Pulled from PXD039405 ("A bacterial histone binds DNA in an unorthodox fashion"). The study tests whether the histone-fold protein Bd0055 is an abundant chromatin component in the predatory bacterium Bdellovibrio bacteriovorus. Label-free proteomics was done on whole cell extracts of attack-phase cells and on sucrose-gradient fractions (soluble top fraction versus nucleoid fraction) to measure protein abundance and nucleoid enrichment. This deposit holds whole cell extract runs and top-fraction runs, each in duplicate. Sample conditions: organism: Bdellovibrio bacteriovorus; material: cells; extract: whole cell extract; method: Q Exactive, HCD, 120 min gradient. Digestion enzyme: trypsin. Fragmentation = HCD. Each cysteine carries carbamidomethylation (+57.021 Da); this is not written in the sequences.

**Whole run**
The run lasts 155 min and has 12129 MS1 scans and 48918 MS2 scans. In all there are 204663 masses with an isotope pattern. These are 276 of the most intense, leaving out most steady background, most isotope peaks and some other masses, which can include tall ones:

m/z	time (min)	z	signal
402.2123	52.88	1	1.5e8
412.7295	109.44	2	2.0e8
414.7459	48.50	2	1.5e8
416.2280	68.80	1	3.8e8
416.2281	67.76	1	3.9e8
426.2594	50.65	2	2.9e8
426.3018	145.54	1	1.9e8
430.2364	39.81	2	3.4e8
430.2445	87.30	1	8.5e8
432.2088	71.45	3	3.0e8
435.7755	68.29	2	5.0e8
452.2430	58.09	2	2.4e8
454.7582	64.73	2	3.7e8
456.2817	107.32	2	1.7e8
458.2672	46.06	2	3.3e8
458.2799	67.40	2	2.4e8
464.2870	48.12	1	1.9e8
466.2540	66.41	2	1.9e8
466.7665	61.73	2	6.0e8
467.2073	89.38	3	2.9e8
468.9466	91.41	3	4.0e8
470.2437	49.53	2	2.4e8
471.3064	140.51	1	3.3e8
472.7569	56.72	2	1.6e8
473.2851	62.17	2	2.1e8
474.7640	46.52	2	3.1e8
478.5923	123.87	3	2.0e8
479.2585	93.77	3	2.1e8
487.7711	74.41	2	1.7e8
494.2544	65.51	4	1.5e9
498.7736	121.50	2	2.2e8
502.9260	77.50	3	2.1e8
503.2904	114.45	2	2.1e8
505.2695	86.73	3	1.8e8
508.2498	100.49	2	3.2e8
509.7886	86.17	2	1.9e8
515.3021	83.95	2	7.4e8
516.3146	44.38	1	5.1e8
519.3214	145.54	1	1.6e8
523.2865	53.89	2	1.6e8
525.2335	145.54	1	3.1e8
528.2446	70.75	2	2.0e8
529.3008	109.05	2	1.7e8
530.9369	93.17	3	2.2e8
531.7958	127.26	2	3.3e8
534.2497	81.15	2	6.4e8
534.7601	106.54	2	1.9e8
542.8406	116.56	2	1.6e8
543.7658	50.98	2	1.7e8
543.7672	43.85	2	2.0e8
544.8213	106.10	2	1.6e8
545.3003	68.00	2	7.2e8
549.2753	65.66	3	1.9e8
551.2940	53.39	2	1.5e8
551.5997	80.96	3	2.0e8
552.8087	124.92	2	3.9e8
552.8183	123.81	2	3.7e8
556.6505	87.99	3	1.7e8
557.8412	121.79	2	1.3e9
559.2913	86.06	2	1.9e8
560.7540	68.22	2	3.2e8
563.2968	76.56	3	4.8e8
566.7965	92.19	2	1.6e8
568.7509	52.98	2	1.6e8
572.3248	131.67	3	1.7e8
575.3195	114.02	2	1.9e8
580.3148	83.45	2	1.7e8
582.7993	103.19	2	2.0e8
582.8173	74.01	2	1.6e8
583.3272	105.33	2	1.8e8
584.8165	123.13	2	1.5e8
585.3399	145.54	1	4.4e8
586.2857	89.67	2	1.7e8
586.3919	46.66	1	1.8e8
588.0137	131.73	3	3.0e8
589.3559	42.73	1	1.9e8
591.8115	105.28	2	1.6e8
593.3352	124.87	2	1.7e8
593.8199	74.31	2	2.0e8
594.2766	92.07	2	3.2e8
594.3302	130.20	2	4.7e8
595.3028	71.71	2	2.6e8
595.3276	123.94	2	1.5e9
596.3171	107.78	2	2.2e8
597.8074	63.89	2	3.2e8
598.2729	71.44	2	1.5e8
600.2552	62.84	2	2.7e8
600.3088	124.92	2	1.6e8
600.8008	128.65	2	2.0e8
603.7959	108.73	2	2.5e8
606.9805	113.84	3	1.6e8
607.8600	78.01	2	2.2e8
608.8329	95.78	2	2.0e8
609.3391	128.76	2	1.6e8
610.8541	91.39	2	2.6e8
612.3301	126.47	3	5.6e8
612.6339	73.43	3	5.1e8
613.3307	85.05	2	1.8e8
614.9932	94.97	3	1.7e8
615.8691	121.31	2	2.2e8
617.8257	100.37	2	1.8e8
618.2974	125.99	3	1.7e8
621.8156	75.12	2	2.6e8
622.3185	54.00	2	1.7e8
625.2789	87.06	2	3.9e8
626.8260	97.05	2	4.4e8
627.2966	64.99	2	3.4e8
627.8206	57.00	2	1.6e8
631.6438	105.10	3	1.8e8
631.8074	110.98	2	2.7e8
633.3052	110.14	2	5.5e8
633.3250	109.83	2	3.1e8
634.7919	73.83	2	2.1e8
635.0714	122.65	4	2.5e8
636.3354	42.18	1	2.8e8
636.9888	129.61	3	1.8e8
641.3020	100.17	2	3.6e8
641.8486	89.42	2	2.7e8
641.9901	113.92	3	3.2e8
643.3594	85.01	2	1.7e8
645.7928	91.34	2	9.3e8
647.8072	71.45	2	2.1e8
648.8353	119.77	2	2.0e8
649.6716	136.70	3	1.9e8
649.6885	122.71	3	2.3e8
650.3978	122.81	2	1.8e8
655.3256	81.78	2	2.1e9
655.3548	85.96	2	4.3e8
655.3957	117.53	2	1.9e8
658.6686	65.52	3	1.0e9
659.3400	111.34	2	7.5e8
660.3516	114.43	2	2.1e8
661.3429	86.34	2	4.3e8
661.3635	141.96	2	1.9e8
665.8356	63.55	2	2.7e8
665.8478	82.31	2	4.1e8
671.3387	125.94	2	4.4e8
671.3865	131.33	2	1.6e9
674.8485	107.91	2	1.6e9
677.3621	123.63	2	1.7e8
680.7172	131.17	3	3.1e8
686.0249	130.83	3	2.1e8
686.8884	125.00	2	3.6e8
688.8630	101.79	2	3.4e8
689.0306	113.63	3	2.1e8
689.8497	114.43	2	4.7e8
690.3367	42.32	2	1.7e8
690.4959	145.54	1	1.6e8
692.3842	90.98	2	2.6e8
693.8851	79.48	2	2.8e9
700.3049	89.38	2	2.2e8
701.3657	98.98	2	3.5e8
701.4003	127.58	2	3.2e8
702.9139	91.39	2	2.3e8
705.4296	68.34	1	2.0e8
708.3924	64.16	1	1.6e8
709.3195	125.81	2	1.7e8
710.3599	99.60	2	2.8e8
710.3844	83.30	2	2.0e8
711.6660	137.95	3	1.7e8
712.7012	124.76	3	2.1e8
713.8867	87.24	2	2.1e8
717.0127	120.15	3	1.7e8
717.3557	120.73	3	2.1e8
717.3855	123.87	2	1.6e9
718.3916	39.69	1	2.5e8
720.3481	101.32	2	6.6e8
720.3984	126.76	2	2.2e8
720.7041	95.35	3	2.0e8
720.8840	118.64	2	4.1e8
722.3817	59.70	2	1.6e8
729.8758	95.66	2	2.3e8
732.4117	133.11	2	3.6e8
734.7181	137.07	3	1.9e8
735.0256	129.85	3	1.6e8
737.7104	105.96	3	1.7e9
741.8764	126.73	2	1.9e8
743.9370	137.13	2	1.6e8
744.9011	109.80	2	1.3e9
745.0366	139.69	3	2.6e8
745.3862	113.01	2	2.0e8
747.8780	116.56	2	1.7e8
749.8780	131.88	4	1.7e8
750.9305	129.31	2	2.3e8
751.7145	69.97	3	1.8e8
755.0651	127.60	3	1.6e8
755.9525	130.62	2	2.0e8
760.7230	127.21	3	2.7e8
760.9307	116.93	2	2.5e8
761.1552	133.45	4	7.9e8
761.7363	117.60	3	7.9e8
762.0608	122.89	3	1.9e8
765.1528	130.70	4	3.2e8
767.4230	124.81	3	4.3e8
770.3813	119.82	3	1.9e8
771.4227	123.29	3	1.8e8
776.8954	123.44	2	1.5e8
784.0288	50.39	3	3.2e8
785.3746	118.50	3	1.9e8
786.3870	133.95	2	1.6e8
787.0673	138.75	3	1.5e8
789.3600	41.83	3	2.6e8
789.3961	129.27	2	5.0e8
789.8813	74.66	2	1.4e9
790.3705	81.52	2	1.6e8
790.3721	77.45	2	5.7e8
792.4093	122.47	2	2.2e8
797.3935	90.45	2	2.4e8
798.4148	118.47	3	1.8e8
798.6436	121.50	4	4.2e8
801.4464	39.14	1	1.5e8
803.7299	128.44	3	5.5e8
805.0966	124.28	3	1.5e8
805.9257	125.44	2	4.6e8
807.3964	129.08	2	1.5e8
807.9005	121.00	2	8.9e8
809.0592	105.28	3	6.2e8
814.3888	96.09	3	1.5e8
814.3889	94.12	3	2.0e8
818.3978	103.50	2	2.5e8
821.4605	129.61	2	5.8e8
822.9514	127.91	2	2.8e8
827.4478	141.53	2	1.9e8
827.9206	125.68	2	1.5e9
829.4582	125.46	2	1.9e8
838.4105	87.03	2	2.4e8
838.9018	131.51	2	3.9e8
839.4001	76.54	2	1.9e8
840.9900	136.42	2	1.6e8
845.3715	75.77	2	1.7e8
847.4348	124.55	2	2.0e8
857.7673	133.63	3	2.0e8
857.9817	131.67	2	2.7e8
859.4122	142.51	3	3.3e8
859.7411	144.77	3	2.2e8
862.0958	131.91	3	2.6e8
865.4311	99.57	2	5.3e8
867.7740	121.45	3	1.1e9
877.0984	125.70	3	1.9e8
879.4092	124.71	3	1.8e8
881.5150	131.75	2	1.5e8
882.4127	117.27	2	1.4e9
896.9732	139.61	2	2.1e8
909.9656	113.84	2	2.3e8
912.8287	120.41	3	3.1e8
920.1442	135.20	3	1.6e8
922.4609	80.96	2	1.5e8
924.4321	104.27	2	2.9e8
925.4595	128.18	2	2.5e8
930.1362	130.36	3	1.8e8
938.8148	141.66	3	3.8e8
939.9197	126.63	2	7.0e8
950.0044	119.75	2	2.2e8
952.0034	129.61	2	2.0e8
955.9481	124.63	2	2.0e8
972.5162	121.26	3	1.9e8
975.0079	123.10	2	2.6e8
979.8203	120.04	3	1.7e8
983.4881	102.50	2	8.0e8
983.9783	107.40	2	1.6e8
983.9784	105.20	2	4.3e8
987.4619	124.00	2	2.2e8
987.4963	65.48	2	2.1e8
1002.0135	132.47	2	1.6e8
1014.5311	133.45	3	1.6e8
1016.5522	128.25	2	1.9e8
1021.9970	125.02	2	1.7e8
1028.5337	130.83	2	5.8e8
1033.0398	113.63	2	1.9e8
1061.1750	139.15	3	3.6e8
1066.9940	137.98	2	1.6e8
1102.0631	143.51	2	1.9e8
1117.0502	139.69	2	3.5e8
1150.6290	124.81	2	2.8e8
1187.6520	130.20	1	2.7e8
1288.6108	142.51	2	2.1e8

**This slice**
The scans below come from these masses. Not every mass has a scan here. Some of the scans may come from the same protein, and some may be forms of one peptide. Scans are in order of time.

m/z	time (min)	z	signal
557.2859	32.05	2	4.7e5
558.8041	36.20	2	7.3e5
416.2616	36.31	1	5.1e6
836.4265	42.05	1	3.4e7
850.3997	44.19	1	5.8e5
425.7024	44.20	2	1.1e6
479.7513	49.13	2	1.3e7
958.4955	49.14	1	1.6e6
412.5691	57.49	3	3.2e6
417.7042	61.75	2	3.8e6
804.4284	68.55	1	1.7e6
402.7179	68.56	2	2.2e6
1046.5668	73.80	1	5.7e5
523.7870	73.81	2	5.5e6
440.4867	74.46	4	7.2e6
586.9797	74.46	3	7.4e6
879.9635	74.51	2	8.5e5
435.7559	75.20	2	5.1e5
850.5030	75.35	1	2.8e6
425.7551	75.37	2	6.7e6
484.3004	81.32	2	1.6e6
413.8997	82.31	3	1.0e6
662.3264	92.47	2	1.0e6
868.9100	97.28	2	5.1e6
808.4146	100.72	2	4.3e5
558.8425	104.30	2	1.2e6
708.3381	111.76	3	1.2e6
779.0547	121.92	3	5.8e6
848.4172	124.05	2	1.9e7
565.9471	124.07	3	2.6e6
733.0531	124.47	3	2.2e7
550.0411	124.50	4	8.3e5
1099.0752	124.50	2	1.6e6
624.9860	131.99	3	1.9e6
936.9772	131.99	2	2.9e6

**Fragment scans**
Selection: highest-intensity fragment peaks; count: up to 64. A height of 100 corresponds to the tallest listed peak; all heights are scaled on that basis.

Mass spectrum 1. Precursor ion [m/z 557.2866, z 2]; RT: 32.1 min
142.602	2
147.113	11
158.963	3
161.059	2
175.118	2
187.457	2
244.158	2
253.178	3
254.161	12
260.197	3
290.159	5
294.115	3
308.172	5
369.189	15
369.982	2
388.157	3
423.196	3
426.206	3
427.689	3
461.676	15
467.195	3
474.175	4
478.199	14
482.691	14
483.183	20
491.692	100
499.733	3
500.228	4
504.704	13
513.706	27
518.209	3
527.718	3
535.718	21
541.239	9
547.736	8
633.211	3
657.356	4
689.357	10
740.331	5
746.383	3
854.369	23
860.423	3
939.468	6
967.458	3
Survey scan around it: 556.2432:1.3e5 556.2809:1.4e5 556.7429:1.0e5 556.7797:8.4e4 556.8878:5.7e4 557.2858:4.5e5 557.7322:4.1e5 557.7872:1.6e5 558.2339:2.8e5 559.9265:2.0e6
Sequence: RPN[+0.9840]GDQANLK
Certainty: 98%
Source protein: Dihydrolipoyl dehydrogenase (pdhD, Q6MPR7)
Ion assignments: 147.113: y1; 254.161: b2; 260.197: y2; 369.189: b3; 426.206: b4; 427.689: b8++; 541.239: b5; 740.331: b7; 854.369: b8; 860.423: y8; 939.468: a9; 967.458: b9

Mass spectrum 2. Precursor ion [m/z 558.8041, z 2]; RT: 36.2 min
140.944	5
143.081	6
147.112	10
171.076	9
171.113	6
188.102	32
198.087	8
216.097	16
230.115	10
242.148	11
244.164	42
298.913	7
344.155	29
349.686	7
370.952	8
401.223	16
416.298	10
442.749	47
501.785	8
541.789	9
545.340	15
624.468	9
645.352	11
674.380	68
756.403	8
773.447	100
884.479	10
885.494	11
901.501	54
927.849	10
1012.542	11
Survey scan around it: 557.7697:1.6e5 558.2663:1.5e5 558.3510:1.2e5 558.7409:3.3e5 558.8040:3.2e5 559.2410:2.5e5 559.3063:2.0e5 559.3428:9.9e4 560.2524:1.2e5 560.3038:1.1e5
Sequence: NTQVEEIRK
Certainty: 99%
Source protein: Uncharacterized protein (Bd2195, Q6ML27)
Ion assignments: 147.112: y1; 188.102: a2; 198.087: b2-H2O; 216.097: b2; 344.155: b3; 416.298: y3; 442.749: y7-NH3++; 501.785: y8++; 545.340: y4; 674.380: y5; 773.447: y6; 884.479: y7-NH3; 901.501: y7

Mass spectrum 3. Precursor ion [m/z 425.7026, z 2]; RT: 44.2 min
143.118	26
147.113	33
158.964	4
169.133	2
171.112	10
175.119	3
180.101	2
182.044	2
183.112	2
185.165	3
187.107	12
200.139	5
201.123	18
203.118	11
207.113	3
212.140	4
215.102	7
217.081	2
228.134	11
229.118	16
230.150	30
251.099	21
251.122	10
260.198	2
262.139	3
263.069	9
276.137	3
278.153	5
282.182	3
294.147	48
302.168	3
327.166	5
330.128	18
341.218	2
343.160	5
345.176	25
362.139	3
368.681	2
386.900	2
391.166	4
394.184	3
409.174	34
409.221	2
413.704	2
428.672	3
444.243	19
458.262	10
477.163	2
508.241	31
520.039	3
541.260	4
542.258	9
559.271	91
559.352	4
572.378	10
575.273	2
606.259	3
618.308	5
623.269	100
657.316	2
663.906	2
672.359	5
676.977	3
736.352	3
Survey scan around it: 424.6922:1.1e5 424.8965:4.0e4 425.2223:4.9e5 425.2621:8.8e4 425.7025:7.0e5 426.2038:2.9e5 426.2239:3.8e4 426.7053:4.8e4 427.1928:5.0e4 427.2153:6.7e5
Sequence: GGIDVDM[+15.9949]K
Certainty: 99%
Source protein: Dihydrolipoyl dehydrogenase (pdhD, Q6MPR7)
Ion assignments: 147.113: y1; 200.139: a3; 228.134: b3; 230.150: y2-CH4SO; 276.137: y2-H2O; 294.147: y2; 330.128: int DVD; 343.160: b4; 345.176: y3-CH4SO; 362.139: int VDM[+15.9949]; 368.681: y6++; 391.166: y3-H2O; 409.174: y3; 444.243: y4-CH4SO; 477.163: int DVDM[+15.9949]; 508.241: y4; 559.271: y5-CH4SO; 623.269: y5; 672.359: y6-CH4SO; 736.352: y6

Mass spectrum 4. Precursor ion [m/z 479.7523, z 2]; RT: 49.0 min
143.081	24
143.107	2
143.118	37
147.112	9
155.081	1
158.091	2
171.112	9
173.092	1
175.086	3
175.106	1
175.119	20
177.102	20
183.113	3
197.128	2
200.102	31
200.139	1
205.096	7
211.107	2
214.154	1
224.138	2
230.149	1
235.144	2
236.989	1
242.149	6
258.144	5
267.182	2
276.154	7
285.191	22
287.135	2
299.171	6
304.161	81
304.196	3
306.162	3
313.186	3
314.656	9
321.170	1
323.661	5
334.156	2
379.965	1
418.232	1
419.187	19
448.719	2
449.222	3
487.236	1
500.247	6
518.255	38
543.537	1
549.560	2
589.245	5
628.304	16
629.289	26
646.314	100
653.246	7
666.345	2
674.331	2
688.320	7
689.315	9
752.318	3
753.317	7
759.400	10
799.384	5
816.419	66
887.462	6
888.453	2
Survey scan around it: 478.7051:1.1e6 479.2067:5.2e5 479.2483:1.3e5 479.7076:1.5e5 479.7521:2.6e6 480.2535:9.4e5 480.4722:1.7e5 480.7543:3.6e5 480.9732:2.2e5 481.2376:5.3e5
Sequence: AAGIQVDER
Certainty: 99%
Source protein: Dihydrolipoyl dehydrogenase (pdhD, Q6MPR7)
Ion assignments: 143.081: b2; 143.118: int GI-CO; 158.091: y1-NH3; 171.112: int GI; 175.119: y1; 200.102: b3; 214.154: int IQ-CO; 242.149: int IQ; 285.191: a4; 287.135: y2-NH3; 299.171: int GIQ; 304.161: y2; 313.186: b4; 314.656: y5-H2O++; 323.661: y5++; 419.187: y3; 500.247: y4-H2O; 518.255: y4; 628.304: y5-H2O; 629.289: y5-NH3; 646.314: y5; 759.400: y6; 816.419: y7; 887.462: y8

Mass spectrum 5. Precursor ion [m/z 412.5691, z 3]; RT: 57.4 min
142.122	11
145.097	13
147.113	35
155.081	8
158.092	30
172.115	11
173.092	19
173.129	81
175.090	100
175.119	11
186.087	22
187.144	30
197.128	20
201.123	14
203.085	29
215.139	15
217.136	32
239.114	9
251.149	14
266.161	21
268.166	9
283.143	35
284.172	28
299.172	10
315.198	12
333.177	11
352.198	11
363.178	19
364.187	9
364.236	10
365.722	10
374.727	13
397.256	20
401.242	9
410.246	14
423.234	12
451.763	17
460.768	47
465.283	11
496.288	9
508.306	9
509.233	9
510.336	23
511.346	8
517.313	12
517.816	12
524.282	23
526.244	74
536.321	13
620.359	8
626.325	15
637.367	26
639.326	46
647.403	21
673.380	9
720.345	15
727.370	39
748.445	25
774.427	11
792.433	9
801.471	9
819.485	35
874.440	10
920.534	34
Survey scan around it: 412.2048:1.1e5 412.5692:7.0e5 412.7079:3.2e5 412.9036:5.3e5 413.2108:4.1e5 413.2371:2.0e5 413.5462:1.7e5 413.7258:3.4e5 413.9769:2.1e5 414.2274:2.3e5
Sequence: AMITATHLLHK
Certainty: 99%
Source protein: Dihydrolipoyl dehydrogenase (pdhD, Q6MPR7)
Ion assignments: 147.113: y1; 175.090: a2; 203.085: b2; 266.161: y2-H2O; 284.172: y2; 352.198: int THL; 364.236: int HLL; 365.722: y6-H2O++; 374.727: y6++; 397.256: y3; 401.242: y7-H2O++; 410.246: y7++; 423.234: int ATHL; 451.763: y8-H2O++; 460.768: y8++; 465.283: int THLL; 508.306: y9-H2O++; 510.336: y4; 517.313: y9++; 517.816: y9++ M+1; 647.403: y5; 748.445: y6; 801.471: y7-H2O; 819.485: y7; 920.534: y8

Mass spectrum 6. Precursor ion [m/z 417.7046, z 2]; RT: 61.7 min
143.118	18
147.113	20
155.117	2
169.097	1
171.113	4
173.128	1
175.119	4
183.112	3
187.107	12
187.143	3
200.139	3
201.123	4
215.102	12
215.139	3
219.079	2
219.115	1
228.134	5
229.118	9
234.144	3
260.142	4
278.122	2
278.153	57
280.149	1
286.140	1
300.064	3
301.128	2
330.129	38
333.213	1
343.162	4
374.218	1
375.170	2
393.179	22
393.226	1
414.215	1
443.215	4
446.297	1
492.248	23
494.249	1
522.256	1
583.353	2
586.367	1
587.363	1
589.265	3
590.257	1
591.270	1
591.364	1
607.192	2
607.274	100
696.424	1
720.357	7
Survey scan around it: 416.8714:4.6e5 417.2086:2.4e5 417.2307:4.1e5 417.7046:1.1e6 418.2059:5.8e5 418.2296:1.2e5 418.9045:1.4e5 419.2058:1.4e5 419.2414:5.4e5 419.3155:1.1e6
Relative to scan 3, this peptide measures about 16.00 Da lighter. The peaks in common include scan 3's b3, b4 and y1. Shifted by that mass: scan 3's y2 to 278.153, y3 to 393.179, y4 to 492.248, y5 to 607.274, y6 to 720.357.
Sequence: GGIDVDMK
Certainty: 99%
Source protein: Dihydrolipoyl dehydrogenase (pdhD, Q6MPR7)
Ion assignments: 143.118: int GI-CO; 147.113: y1; 171.113: int GI; 187.107: int DV-CO; 200.139: a3; 201.123: int ID-CO; 215.102: int DV; 228.134: b3; 229.118: int ID; 260.142: y2-H2O; 278.153: y2; 286.140: int GID; 330.129: int DVD; 343.162: b4; 375.170: y3-H2O; 393.179: y3; 443.215: int IDVD; 492.248: y4; 589.265: y5-H2O; 607.274: y5; 720.357: y6

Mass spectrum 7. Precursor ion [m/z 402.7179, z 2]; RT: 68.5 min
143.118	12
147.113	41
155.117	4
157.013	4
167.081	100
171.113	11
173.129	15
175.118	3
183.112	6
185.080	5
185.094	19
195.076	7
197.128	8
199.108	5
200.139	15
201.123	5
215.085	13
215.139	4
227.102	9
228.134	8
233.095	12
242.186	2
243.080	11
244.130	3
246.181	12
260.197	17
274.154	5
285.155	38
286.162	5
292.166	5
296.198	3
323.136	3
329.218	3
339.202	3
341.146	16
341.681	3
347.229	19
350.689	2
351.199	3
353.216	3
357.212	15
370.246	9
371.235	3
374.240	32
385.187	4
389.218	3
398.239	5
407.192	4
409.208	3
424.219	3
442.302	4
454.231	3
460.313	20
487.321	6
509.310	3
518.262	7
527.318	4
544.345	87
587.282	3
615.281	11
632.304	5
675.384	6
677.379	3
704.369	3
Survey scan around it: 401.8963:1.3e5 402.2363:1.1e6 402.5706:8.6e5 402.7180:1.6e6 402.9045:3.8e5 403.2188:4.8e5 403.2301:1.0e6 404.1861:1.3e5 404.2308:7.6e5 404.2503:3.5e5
Sequence: EMGLNIK
Certainty: 99%
Source protein: Dihydrolipoyl dehydrogenase (pdhD, Q6MPR7)
Ion assignments: 147.113: y1; 233.095: a2; 242.186: y2-H2O; 243.080: b2-H2O; 260.197: y2; 285.155: int GLN; 357.212: y3-NH3; 374.240: y3; 398.239: int GLNI; 487.321: y4; 527.318: y5-NH3; 544.345: y5; 675.384: y6
Likely co-fragmented peptide: KYPENILTVK [z=3] - 246.181: y2; 292.166: b2; 347.229: y3; 389.218: b3; 460.313: y4; 518.262: b4; 632.304: b5

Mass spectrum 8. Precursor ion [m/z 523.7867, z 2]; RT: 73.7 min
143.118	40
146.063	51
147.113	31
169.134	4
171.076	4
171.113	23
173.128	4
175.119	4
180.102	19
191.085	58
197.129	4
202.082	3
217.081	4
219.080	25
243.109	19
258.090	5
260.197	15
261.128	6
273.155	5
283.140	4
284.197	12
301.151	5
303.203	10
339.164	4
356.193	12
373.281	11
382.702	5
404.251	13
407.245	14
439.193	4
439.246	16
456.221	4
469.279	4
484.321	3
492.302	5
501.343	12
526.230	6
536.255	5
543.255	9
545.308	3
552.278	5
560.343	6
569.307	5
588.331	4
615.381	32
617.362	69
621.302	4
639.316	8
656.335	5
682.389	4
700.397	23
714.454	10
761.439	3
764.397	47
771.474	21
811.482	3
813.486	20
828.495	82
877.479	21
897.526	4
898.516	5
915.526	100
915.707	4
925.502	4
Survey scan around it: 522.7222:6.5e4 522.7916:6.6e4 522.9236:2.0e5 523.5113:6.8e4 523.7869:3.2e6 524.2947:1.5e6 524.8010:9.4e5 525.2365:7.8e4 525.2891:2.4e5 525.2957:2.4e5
Sequence: MSGGVNQLLK
Certainty: 99%
Source protein: Dihydrolipoyl dehydrogenase (pdhD, Q6MPR7)
Ion assignments: 147.113: y1; 191.085: a2; 202.082: int SGG; 219.080: b2; 243.109: int NQ; 258.090: b3-H2O; 260.197: y2; 301.151: int SGGV; 356.193: int NQL; 373.281: y3; 469.279: int NQLL; 501.343: y4; 615.381: y5; 714.454: y6; 771.474: y7; 828.495: y8; 915.526: y9

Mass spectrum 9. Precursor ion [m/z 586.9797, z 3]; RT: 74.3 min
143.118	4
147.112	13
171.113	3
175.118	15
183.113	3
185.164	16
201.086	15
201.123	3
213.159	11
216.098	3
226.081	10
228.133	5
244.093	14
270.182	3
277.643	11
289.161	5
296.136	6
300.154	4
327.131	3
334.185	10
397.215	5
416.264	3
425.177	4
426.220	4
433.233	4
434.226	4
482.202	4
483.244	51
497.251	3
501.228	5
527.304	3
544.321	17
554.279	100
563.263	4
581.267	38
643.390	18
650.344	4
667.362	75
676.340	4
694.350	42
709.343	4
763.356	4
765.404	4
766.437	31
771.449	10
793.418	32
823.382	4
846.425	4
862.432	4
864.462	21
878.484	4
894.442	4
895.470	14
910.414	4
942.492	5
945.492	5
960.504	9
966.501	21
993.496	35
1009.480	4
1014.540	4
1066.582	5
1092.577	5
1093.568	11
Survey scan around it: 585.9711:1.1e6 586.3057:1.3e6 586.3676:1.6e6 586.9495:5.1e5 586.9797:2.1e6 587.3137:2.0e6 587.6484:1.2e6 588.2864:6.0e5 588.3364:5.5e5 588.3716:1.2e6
Sequence: ASHEGVLVAEVIAGHNR
Certainty: 99%
Source protein: Dihydrolipoyl dehydrogenase (pdhD, Q6MPR7)
Ion assignments: 143.118: int VA-CO; 171.113: int VA; 175.118: y1; 185.164: int VL-CO; 201.086: int AE; 213.159: int VL; 270.182: int GVL; 277.643: y5++; 289.161: y2; 296.136: b3; 300.154: int VAE; 334.185: y6++; 397.215: b8++; 425.177: b4; 426.220: y3; 482.202: b5; 483.244: y4; 497.251: b10++; 554.279: y5; 563.263: b6-H2O; 581.267: b6; 650.344: y6-NH3; 667.362: y6; 676.340: b7-H2O; 694.350: b7; 766.437: y7; 793.418: b8; 864.462: b9; 895.470: y8; 966.501: y9; 993.496: b10; 1092.577: b11

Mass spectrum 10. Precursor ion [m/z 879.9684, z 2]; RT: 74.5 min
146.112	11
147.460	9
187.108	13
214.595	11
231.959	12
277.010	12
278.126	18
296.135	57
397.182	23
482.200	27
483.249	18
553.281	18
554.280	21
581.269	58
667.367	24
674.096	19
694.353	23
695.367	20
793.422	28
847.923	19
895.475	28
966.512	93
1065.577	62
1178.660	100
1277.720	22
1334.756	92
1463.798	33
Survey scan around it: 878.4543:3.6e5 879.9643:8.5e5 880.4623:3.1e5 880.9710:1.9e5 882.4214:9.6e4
Same neutral mass as scan 9, at another charge and at about the same time. Shared peaks include scan 9's b5, b6, b7, b8, y5, y6, y8 and y9.
Sequence: ASHEGVLVAEVIAGHNR
Certainty: 99%
Source protein: Dihydrolipoyl dehydrogenase (pdhD, Q6MPR7)
Ion assignments: 278.126: b3-H2O; 296.135: b3; 482.200: b5; 554.280: y5; 581.269: b6; 667.367: y6; 694.353: b7; 793.422: b8; 895.475: y8; 966.512: y9; 1065.577: y10; 1178.660: y11; 1334.756: y13; 1463.798: y14

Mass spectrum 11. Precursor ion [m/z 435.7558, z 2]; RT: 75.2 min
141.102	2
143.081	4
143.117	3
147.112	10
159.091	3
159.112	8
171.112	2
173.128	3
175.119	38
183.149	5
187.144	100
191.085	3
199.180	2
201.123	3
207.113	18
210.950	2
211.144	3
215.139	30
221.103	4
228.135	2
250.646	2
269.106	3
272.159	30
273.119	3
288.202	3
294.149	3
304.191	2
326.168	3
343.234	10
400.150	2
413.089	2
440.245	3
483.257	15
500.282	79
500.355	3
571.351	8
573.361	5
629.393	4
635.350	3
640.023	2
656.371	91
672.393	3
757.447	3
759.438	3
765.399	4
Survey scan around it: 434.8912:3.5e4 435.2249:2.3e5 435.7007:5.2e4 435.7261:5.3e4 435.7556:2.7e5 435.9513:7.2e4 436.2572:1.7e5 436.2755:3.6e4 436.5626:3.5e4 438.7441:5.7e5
Sequence: TLGVPLDR
Certainty: 80%
Source protein: NADH:ubiquinone reductase (non-electrogenic) (ndh, Q6MQX0), if the peptide is right
Ion assignments: 143.117: int LG-CO; 171.112: int LG; 175.119: y1; 183.149: int PL-CO; 187.144: a2; 211.144: int PL; 215.139: b2; 250.646: y4++; 272.159: b3; 273.119: y2-NH3; 326.168: int PLD; 483.257: y4-NH3; 500.282: y4; 656.371: y6

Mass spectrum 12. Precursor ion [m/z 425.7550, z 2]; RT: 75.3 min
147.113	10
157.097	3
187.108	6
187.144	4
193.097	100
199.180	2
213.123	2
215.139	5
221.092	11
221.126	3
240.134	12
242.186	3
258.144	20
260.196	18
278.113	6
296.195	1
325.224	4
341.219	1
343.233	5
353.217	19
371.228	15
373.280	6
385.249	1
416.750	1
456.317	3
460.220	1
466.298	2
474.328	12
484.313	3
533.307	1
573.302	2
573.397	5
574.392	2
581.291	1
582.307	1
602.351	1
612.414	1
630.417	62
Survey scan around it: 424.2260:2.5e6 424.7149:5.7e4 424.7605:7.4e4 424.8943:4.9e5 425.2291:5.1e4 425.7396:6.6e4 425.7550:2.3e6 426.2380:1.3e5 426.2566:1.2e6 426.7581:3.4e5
Sequence: GYGVTIIK
Certainty: 99%
Source protein: Dihydrolipoyl dehydrogenase (pdhD, Q6MPR7)
Ion assignments: 147.113: y1; 157.097: int GV; 187.144: int TI-CO; 193.097: a2; 215.139: int TI; 221.092: b2; 240.134: int GVT-H2O; 242.186: y2-H2O; 258.144: int GVT; 260.196: y2; 278.113: b3; 371.228: int GVTI; 373.280: y3; 416.750: prec-H2O++; 456.317: y4-H2O; 460.220: b5-H2O; 474.328: y4; 573.302: b6-H2O; 573.397: y5; 630.417: y6

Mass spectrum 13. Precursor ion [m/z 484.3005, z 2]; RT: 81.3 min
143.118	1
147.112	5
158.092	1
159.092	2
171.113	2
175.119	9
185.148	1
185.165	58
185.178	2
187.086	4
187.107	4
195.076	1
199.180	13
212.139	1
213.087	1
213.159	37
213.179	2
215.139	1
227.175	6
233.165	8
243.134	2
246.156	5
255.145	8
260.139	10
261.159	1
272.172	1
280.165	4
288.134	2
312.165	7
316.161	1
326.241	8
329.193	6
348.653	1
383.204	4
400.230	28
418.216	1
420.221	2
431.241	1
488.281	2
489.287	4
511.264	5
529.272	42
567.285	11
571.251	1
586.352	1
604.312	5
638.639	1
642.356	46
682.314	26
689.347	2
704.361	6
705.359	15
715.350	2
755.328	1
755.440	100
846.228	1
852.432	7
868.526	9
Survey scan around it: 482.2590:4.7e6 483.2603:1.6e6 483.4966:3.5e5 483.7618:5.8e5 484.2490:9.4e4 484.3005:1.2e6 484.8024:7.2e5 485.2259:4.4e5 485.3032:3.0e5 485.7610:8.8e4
Sequence: VILIEAGPR
Certainty: 70%
Next best: VLLIEAGPR [25%]
The sequence fits with Ile and with Leu.
Source protein: NADH:ubiquinone reductase (non-electrogenic) (ndh, Q6MQX0)
Ion assignments for the first candidate: 158.092: y1-NH3; 175.119: y1; 185.165: a2; 199.180: int IL-CO; 213.159: b2; 215.139: int IE-CO; 227.175: int IL; 243.134: int IE; 255.145: y2-NH3; 272.172: y2; 312.165: y3-NH3; 326.241: b3; 329.193: y3; 383.204: y4-NH3; 400.230: y4; 511.264: y5-H2O; 529.272: y5; 642.356: y6; 755.440: y7; 868.526: y8

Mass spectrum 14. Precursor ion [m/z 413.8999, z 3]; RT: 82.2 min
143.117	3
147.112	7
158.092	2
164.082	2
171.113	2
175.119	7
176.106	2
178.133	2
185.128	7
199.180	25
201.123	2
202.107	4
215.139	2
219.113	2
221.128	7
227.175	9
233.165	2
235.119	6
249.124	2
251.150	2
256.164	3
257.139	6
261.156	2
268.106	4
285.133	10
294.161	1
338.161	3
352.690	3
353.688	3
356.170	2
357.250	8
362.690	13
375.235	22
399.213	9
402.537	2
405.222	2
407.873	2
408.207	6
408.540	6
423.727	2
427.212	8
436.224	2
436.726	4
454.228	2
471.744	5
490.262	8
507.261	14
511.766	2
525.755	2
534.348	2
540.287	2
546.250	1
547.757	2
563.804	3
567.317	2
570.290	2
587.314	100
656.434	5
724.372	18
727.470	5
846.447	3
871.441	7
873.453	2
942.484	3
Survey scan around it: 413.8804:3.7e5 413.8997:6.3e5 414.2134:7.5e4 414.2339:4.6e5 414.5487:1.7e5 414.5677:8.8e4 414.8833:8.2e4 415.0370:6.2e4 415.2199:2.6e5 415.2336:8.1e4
Sequence: ILAAFHPDLSR
Certainty: 99%
Source protein: NADH:ubiquinone reductase (non-electrogenic) (ndh, Q6MQX0)
Ion assignments: 158.092: y1-NH3; 175.119: y1; 185.128: int LA; 199.180: a2; 201.123: int LS; 219.113: int AF; 227.175: b2; 235.119: int HP; 256.164: int LAA; 257.139: int FH-CO; 285.133: int FH; 294.161: y5++; 353.688: y6-H2O++; 356.170: int AFH; 362.690: y6++; 375.235: y3; 436.224: y7++; 471.744: y8++; 490.262: y4; 507.261: y9++; 563.804: y10++; 570.290: y5-NH3; 587.314: y5; 724.372: y6; 871.441: y7; 942.484: y8

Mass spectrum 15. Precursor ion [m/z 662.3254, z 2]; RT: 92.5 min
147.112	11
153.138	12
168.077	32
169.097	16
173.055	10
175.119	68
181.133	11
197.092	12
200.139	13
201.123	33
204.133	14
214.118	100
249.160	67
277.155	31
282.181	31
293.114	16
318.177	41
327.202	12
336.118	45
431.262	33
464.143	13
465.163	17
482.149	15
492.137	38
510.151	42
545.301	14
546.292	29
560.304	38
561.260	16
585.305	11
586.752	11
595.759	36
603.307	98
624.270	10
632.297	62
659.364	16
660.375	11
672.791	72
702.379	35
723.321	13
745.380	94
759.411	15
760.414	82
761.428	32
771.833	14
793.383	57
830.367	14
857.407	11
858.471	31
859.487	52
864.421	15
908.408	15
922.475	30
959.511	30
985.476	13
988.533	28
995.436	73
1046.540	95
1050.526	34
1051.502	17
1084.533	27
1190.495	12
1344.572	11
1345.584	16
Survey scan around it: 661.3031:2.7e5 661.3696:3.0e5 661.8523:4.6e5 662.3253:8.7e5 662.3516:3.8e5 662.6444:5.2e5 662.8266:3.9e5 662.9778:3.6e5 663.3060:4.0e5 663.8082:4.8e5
Sequence: DGYEVTVEINGK
Certainty: 99%
Source protein: Dihydrolipoyl dehydrogenase (pdhD, Q6MPR7)
Ion assignments: 147.112: y1; 173.055: b2; 204.133: y2; 318.177: y3; 336.118: b3; 431.262: y4; 465.163: b4; 560.304: y5; 659.364: y6; 760.414: y7; 859.487: y8; 988.533: y9

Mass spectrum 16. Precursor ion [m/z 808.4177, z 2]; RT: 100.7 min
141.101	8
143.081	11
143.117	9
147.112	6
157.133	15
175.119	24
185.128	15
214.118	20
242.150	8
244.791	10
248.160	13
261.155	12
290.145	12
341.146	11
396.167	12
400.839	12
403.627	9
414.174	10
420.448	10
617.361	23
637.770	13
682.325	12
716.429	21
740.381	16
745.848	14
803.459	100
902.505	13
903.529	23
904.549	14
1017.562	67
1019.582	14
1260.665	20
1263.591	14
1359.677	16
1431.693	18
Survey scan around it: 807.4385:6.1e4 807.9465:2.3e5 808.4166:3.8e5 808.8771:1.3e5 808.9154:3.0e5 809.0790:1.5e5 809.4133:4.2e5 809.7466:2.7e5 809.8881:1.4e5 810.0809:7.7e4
Sequence: ALGNNEDVSVTLIDR
Certainty: 99%
Source protein: NADH:ubiquinone reductase (non-electrogenic) (ndh, Q6MQX0)
Ion assignments: 157.133: a2; 175.119: y1; 185.128: b2; 242.150: b3; 290.145: y2; 617.361: y5; 716.429: y6; 803.459: y7; 1017.562: y9; 1431.693: y13

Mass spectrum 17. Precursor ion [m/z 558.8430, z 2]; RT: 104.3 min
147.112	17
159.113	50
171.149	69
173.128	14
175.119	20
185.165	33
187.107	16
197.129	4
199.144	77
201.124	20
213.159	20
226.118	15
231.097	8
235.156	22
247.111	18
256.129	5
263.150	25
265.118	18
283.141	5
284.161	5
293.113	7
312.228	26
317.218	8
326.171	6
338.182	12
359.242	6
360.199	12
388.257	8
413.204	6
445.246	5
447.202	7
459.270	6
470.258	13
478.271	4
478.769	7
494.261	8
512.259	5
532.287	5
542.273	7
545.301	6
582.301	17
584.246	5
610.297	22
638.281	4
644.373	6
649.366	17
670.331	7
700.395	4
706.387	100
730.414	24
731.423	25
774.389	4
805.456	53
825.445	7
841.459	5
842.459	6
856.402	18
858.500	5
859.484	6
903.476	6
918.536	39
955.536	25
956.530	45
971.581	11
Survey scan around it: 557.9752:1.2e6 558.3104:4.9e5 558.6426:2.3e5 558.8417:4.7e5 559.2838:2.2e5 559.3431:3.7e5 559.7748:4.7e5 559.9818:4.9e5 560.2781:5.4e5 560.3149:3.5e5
Sequence: VVIVGGGFAGLK
Certainty: 70%
Next best: VVIVGGGFAGIK [25%]
The sequence fits with Ile and with Leu.
Source protein: NADH:ubiquinone reductase (non-electrogenic) (ndh, Q6MQX0)
Ion assignments for the first candidate: 147.112: y1; 171.149: a2; 199.144: b2; 312.228: b3; 317.218: y3; 388.257: y4; 649.366: y7; 706.387: y8; 805.456: y9; 918.536: y10

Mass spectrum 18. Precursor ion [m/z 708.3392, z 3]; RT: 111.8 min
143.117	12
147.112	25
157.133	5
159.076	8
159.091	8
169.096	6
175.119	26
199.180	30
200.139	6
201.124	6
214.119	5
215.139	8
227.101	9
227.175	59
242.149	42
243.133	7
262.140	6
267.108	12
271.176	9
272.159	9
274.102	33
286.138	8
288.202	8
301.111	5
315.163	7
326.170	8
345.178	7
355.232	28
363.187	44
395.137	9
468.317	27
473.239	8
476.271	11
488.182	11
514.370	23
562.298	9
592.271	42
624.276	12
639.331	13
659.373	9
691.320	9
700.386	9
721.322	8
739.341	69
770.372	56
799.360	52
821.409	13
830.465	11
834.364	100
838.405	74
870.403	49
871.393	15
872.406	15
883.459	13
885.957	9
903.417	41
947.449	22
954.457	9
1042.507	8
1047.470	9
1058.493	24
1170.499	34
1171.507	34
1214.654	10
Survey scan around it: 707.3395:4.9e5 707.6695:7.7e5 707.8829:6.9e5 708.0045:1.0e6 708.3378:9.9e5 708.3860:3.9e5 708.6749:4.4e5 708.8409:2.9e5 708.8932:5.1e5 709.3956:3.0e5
Sequence: EHPEVFVLGDQACYLTDK selected as M+2
Certainty: 99%
Source protein: NADH:ubiquinone reductase (non-electrogenic) (ndh, Q6MQX0)
Ion assignments: 147.112: y1; 262.140: y2; 267.108: b2; 286.138: int LGD; 301.111: int GDQ; 326.170: int PEV; 345.178: y3-H2O; 363.187: y3; 395.137: int ACY; 473.239: int PEVF; 476.271: y4; 592.271: b5; 639.331: y5; 721.322: b6-H2O; 739.341: b6; 799.360: y6; 838.405: b7; 870.403: y7; 871.393: b15-NH3++; 1170.499: y10; 1171.507: y10 M+1

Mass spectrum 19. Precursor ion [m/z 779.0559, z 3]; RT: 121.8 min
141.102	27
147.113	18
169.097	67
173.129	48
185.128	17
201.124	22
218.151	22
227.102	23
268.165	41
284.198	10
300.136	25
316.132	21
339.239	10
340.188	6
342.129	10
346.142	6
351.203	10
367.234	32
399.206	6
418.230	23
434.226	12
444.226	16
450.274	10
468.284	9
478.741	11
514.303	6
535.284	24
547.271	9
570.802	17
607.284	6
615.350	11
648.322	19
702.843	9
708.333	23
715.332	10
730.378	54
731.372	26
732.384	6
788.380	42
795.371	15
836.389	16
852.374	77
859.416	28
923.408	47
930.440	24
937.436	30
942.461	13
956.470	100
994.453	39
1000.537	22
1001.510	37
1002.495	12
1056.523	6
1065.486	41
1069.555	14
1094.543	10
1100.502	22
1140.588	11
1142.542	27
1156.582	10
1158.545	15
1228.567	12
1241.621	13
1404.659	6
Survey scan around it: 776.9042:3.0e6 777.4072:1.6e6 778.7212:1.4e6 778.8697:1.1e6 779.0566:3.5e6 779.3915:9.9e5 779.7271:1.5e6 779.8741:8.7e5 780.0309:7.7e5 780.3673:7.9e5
Sequence: TVPAVVFTDPEIAAAGM[+15.9949]TEAEAK selected as M+1
Certainty: 99%
Source protein: Dihydrolipoyl dehydrogenase (pdhD, Q6MPR7)
Ion assignments: 147.113: y1; 173.129: a2; 201.124: b2; 218.151: y2; 268.165: int VPA; 340.188: int PEI; 342.129: int DPE; 351.203: b4-H2O; 367.234: int VPAV; 418.230: y4; 450.274: b5-H2O; 468.284: b5; 514.303: int PAVVF; 547.271: y5; 615.350: int PAVVFT; 648.322: y6; 702.843: y14++; 788.380: y8-CH4SO; 795.371: y7; 852.374: y8; 859.416: y9-CH4SO; 923.408: y9; 994.453: y10; 1065.486: y11; 1156.582: b11; 1404.659: y14

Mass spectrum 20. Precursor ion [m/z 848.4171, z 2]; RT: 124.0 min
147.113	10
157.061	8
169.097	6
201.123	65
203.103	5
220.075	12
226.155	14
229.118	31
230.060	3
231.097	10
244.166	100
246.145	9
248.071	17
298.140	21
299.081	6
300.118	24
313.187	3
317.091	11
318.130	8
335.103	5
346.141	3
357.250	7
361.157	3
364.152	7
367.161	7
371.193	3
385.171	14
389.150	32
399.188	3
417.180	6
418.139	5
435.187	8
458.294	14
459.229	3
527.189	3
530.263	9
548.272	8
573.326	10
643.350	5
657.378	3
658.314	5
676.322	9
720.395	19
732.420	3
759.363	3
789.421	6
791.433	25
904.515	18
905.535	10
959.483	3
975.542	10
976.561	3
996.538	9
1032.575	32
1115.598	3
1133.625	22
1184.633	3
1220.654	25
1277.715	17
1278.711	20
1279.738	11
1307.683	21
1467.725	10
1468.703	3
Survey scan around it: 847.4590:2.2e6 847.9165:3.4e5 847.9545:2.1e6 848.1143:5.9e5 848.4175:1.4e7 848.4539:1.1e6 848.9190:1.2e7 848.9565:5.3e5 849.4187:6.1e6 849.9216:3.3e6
Sequence: DICSSTGALAFDTIPK
Certainty: 99%
Source protein: Dihydrolipoyl dehydrogenase (pdhD, Q6MPR7)
Ion assignments: 147.113: y1; 201.123: a2; 220.075: int CS-CO; 226.155: y2-H2O; 229.118: b2; 230.060: int CS-H2O; 244.166: y2; 248.071: int CS; 313.187: int GALA; 317.091: int CSS-H2O; 335.103: int CSS; 346.141: int FDT-H2O; 357.250: y3; 361.157: a3; 364.152: int FDT; 389.150: b3; 435.187: int AFDT; 458.294: y4; 573.326: y5; 720.395: y6; 791.433: y7; 904.515: y8; 975.542: y9; 1032.575: y10; 1133.625: y11; 1220.654: y12; 1307.683: y13; 1467.725: y14

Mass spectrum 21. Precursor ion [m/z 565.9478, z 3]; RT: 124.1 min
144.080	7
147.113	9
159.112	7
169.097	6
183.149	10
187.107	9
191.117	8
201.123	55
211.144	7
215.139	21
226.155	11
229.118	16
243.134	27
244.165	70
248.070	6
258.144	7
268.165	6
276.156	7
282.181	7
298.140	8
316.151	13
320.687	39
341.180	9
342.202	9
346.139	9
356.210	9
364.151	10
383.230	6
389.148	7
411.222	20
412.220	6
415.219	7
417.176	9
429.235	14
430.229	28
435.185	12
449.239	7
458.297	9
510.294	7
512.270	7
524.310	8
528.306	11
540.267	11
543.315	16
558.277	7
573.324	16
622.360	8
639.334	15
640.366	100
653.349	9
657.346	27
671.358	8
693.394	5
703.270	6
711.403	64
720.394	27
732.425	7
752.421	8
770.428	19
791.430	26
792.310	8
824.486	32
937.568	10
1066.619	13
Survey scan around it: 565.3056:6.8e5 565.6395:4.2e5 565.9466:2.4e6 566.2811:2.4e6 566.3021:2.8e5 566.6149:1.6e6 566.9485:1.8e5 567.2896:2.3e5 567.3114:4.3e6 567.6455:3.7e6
Same neutral mass as scan 20, in a different charge state and at about the same time. Recurring here: that scan's b2, b3, y1, y2, y4, y5, y6 and y7.
Sequence: DICSSTGALAFDTIPK
Certainty: 99%
Source protein: Dihydrolipoyl dehydrogenase (pdhD, Q6MPR7)
Ion assignments: 147.113: y1; 201.123: a2; 226.155: y2-H2O; 229.118: b2; 244.165: y2; 346.139: int FDT-H2O; 364.151: int FDT; 389.148: b3; 435.185: int AFDT; 458.297: y4; 573.324: y5; 703.270: b7-H2O; 720.394: y6; 791.430: y7

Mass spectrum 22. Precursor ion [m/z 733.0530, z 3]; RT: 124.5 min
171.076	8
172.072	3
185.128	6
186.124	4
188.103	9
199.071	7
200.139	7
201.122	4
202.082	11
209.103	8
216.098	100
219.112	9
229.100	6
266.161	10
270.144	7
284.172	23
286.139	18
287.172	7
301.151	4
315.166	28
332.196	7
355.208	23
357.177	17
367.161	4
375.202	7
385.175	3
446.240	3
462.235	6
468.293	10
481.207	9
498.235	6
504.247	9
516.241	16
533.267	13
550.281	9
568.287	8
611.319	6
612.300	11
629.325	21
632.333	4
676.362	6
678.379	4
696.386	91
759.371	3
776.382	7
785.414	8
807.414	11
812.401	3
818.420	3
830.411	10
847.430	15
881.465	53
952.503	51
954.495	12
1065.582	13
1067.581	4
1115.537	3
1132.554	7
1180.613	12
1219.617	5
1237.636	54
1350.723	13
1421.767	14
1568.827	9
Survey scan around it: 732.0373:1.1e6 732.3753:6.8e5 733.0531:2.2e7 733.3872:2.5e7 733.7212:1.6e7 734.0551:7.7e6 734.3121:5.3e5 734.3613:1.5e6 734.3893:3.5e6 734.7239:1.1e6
Sequence: TNVSNIFAIGDIAGQPMLAHK
Certainty: 99%
Source protein: Dihydrolipoyl dehydrogenase (pdhD, Q6MPR7)
Ion assignments: 185.128: int AI; 188.103: a2; 199.071: b2-NH3; 202.082: int SN; 209.103: int AH; 216.098: b2; 219.112: int FA; 229.100: int PM; 266.161: y2-H2O; 284.172: y2; 286.139: int IGD; 287.172: a3; 301.151: int NVS; 315.166: b3; 332.196: int IFA; 355.208: y3; 357.177: int AIGD; 375.202: int NIF; 385.175: b4-NH3; 446.240: int NIFA; 462.235: int SNIF; 468.293: y4; 498.235: b5-H2O; 516.241: b5; 550.281: int PMLAH; 611.319: b6-H2O; 612.300: b6-NH3; 629.325: b6; 696.386: y6; 759.371: b7-NH3; 807.414: y7-NH3; 830.411: b8-NH3; 847.430: b8; 881.465: y8; 952.503: y9; 1065.582: y10; 1115.537: b11-NH3; 1132.554: b11; 1180.613: y11; 1219.617: y12-H2O; 1237.636: y12; 1350.723: y13; 1421.767: y14; 1568.827: y15

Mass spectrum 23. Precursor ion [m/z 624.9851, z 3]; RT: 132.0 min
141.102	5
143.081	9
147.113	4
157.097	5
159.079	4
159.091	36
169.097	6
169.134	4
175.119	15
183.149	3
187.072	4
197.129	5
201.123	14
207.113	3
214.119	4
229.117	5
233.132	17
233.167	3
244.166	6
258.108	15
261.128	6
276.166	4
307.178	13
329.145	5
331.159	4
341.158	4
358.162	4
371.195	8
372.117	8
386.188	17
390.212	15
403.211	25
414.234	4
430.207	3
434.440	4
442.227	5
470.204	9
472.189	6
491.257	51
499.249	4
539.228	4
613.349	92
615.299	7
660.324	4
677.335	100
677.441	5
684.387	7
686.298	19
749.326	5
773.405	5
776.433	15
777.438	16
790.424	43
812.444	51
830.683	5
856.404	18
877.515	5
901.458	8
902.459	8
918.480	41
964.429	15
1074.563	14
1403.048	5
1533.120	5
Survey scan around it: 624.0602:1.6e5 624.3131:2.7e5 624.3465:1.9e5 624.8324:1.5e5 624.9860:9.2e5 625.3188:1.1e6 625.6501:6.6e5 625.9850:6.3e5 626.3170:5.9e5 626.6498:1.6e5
Sequence: AAADLEDLGVQIWTNTR
Certainty: 99%
Source protein: NADH:ubiquinone reductase (non-electrogenic) (ndh, Q6MQX0)
Ion assignments: 143.081: b2; 157.097: int GV; 159.091: W immonium; 175.119: y1; 187.072: int AD; 201.123: int DL-CO; 214.119: b3; 229.117: int DL; 258.108: int AAD; 276.166: y2; 329.145: b4; 358.162: int DLE; 371.195: int AADL; 390.212: y3; 414.234: a5; 442.227: b5; 491.257: y4; 677.335: y5; 686.298: b7; 790.424: y6; 856.404: b9; 901.458: y16++; 918.480: y7; 1074.563: y9

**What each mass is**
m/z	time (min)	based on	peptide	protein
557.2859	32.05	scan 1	RPN[+0.9840]GDQANLK	pdhD
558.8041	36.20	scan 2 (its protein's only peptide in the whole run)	NTQVEEIRK	Uncharacterized protein (Q6ML27) (rests on one peptide)
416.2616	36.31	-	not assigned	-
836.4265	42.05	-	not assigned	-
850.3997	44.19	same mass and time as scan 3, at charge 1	GGIDVDM[+15.9949]K	pdhD
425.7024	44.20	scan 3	GGIDVDM[+15.9949]K	pdhD
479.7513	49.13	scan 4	AAGIQVDER	pdhD
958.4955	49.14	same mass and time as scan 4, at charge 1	AAGIQVDER	pdhD
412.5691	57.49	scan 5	AMITATHLLHK	pdhD
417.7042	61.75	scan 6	GGIDVDMK	pdhD
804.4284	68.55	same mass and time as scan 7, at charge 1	EMGLNIK	pdhD
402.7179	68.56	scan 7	EMGLNIK	pdhD
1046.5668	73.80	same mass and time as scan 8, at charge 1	MSGGVNQLLK	pdhD
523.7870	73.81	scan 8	MSGGVNQLLK	pdhD
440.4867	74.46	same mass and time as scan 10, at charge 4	ASHEGVLVAEVIAGHNR	pdhD
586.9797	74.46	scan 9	ASHEGVLVAEVIAGHNR	pdhD
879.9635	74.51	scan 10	ASHEGVLVAEVIAGHNR	pdhD
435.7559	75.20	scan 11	TLGVPLDR (uncertain)	ndh, if the peptide is right
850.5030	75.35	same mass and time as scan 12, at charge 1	GYGVTIIK	pdhD
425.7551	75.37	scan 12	GYGVTIIK	pdhD
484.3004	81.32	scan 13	VILIEAGPR (I or L uncertain)	ndh
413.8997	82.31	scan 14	ILAAFHPDLSR	ndh
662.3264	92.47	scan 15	DGYEVTVEINGK	pdhD
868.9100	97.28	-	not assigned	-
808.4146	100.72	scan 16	ALGNNEDVSVTLIDR	ndh
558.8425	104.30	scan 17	VVIVGGGFAGLK (I or L uncertain)	ndh
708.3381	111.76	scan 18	EHPEVFVLGDQACYLTDK selected as M+2	ndh
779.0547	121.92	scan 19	TVPAVVFTDPEIAAAGM[+15.9949]TEAEAK selected as M+1	pdhD
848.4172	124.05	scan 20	DICSSTGALAFDTIPK	pdhD
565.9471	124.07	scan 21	DICSSTGALAFDTIPK	pdhD
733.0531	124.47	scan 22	TNVSNIFAIGDIAGQPMLAHK	pdhD
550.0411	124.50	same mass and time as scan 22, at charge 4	TNVSNIFAIGDIAGQPMLAHK	pdhD
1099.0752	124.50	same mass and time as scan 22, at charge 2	TNVSNIFAIGDIAGQPMLAHK	pdhD
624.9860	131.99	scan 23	AAADLEDLGVQIWTNTR	ndh
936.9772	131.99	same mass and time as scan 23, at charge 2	AAADLEDLGVQIWTNTR	ndh

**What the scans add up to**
- Scans 1, 3, 4, 5, 6, 7, 8, 9, 10, 12, 15, 19, 20, 21 and 22: 12 peptides of Dihydrolipoyl dehydrogenase (pdhD, Q6MPR7). These scans cover residues 51-61, 68-82, 95-112, 159-174, 246-257, 273-291, 302-339 and 345-367 of its 473 residues.
- Scans 13, 14, 16, 17, 18 and 23: 6 peptides of NADH:ubiquinone reductase (non-electrogenic) (ndh, Q6MQX0). These scans cover residues 11-22, 26-40, 202-221, 223-239 and 295-312 of its 429 residues. Scan 11 may belong here too.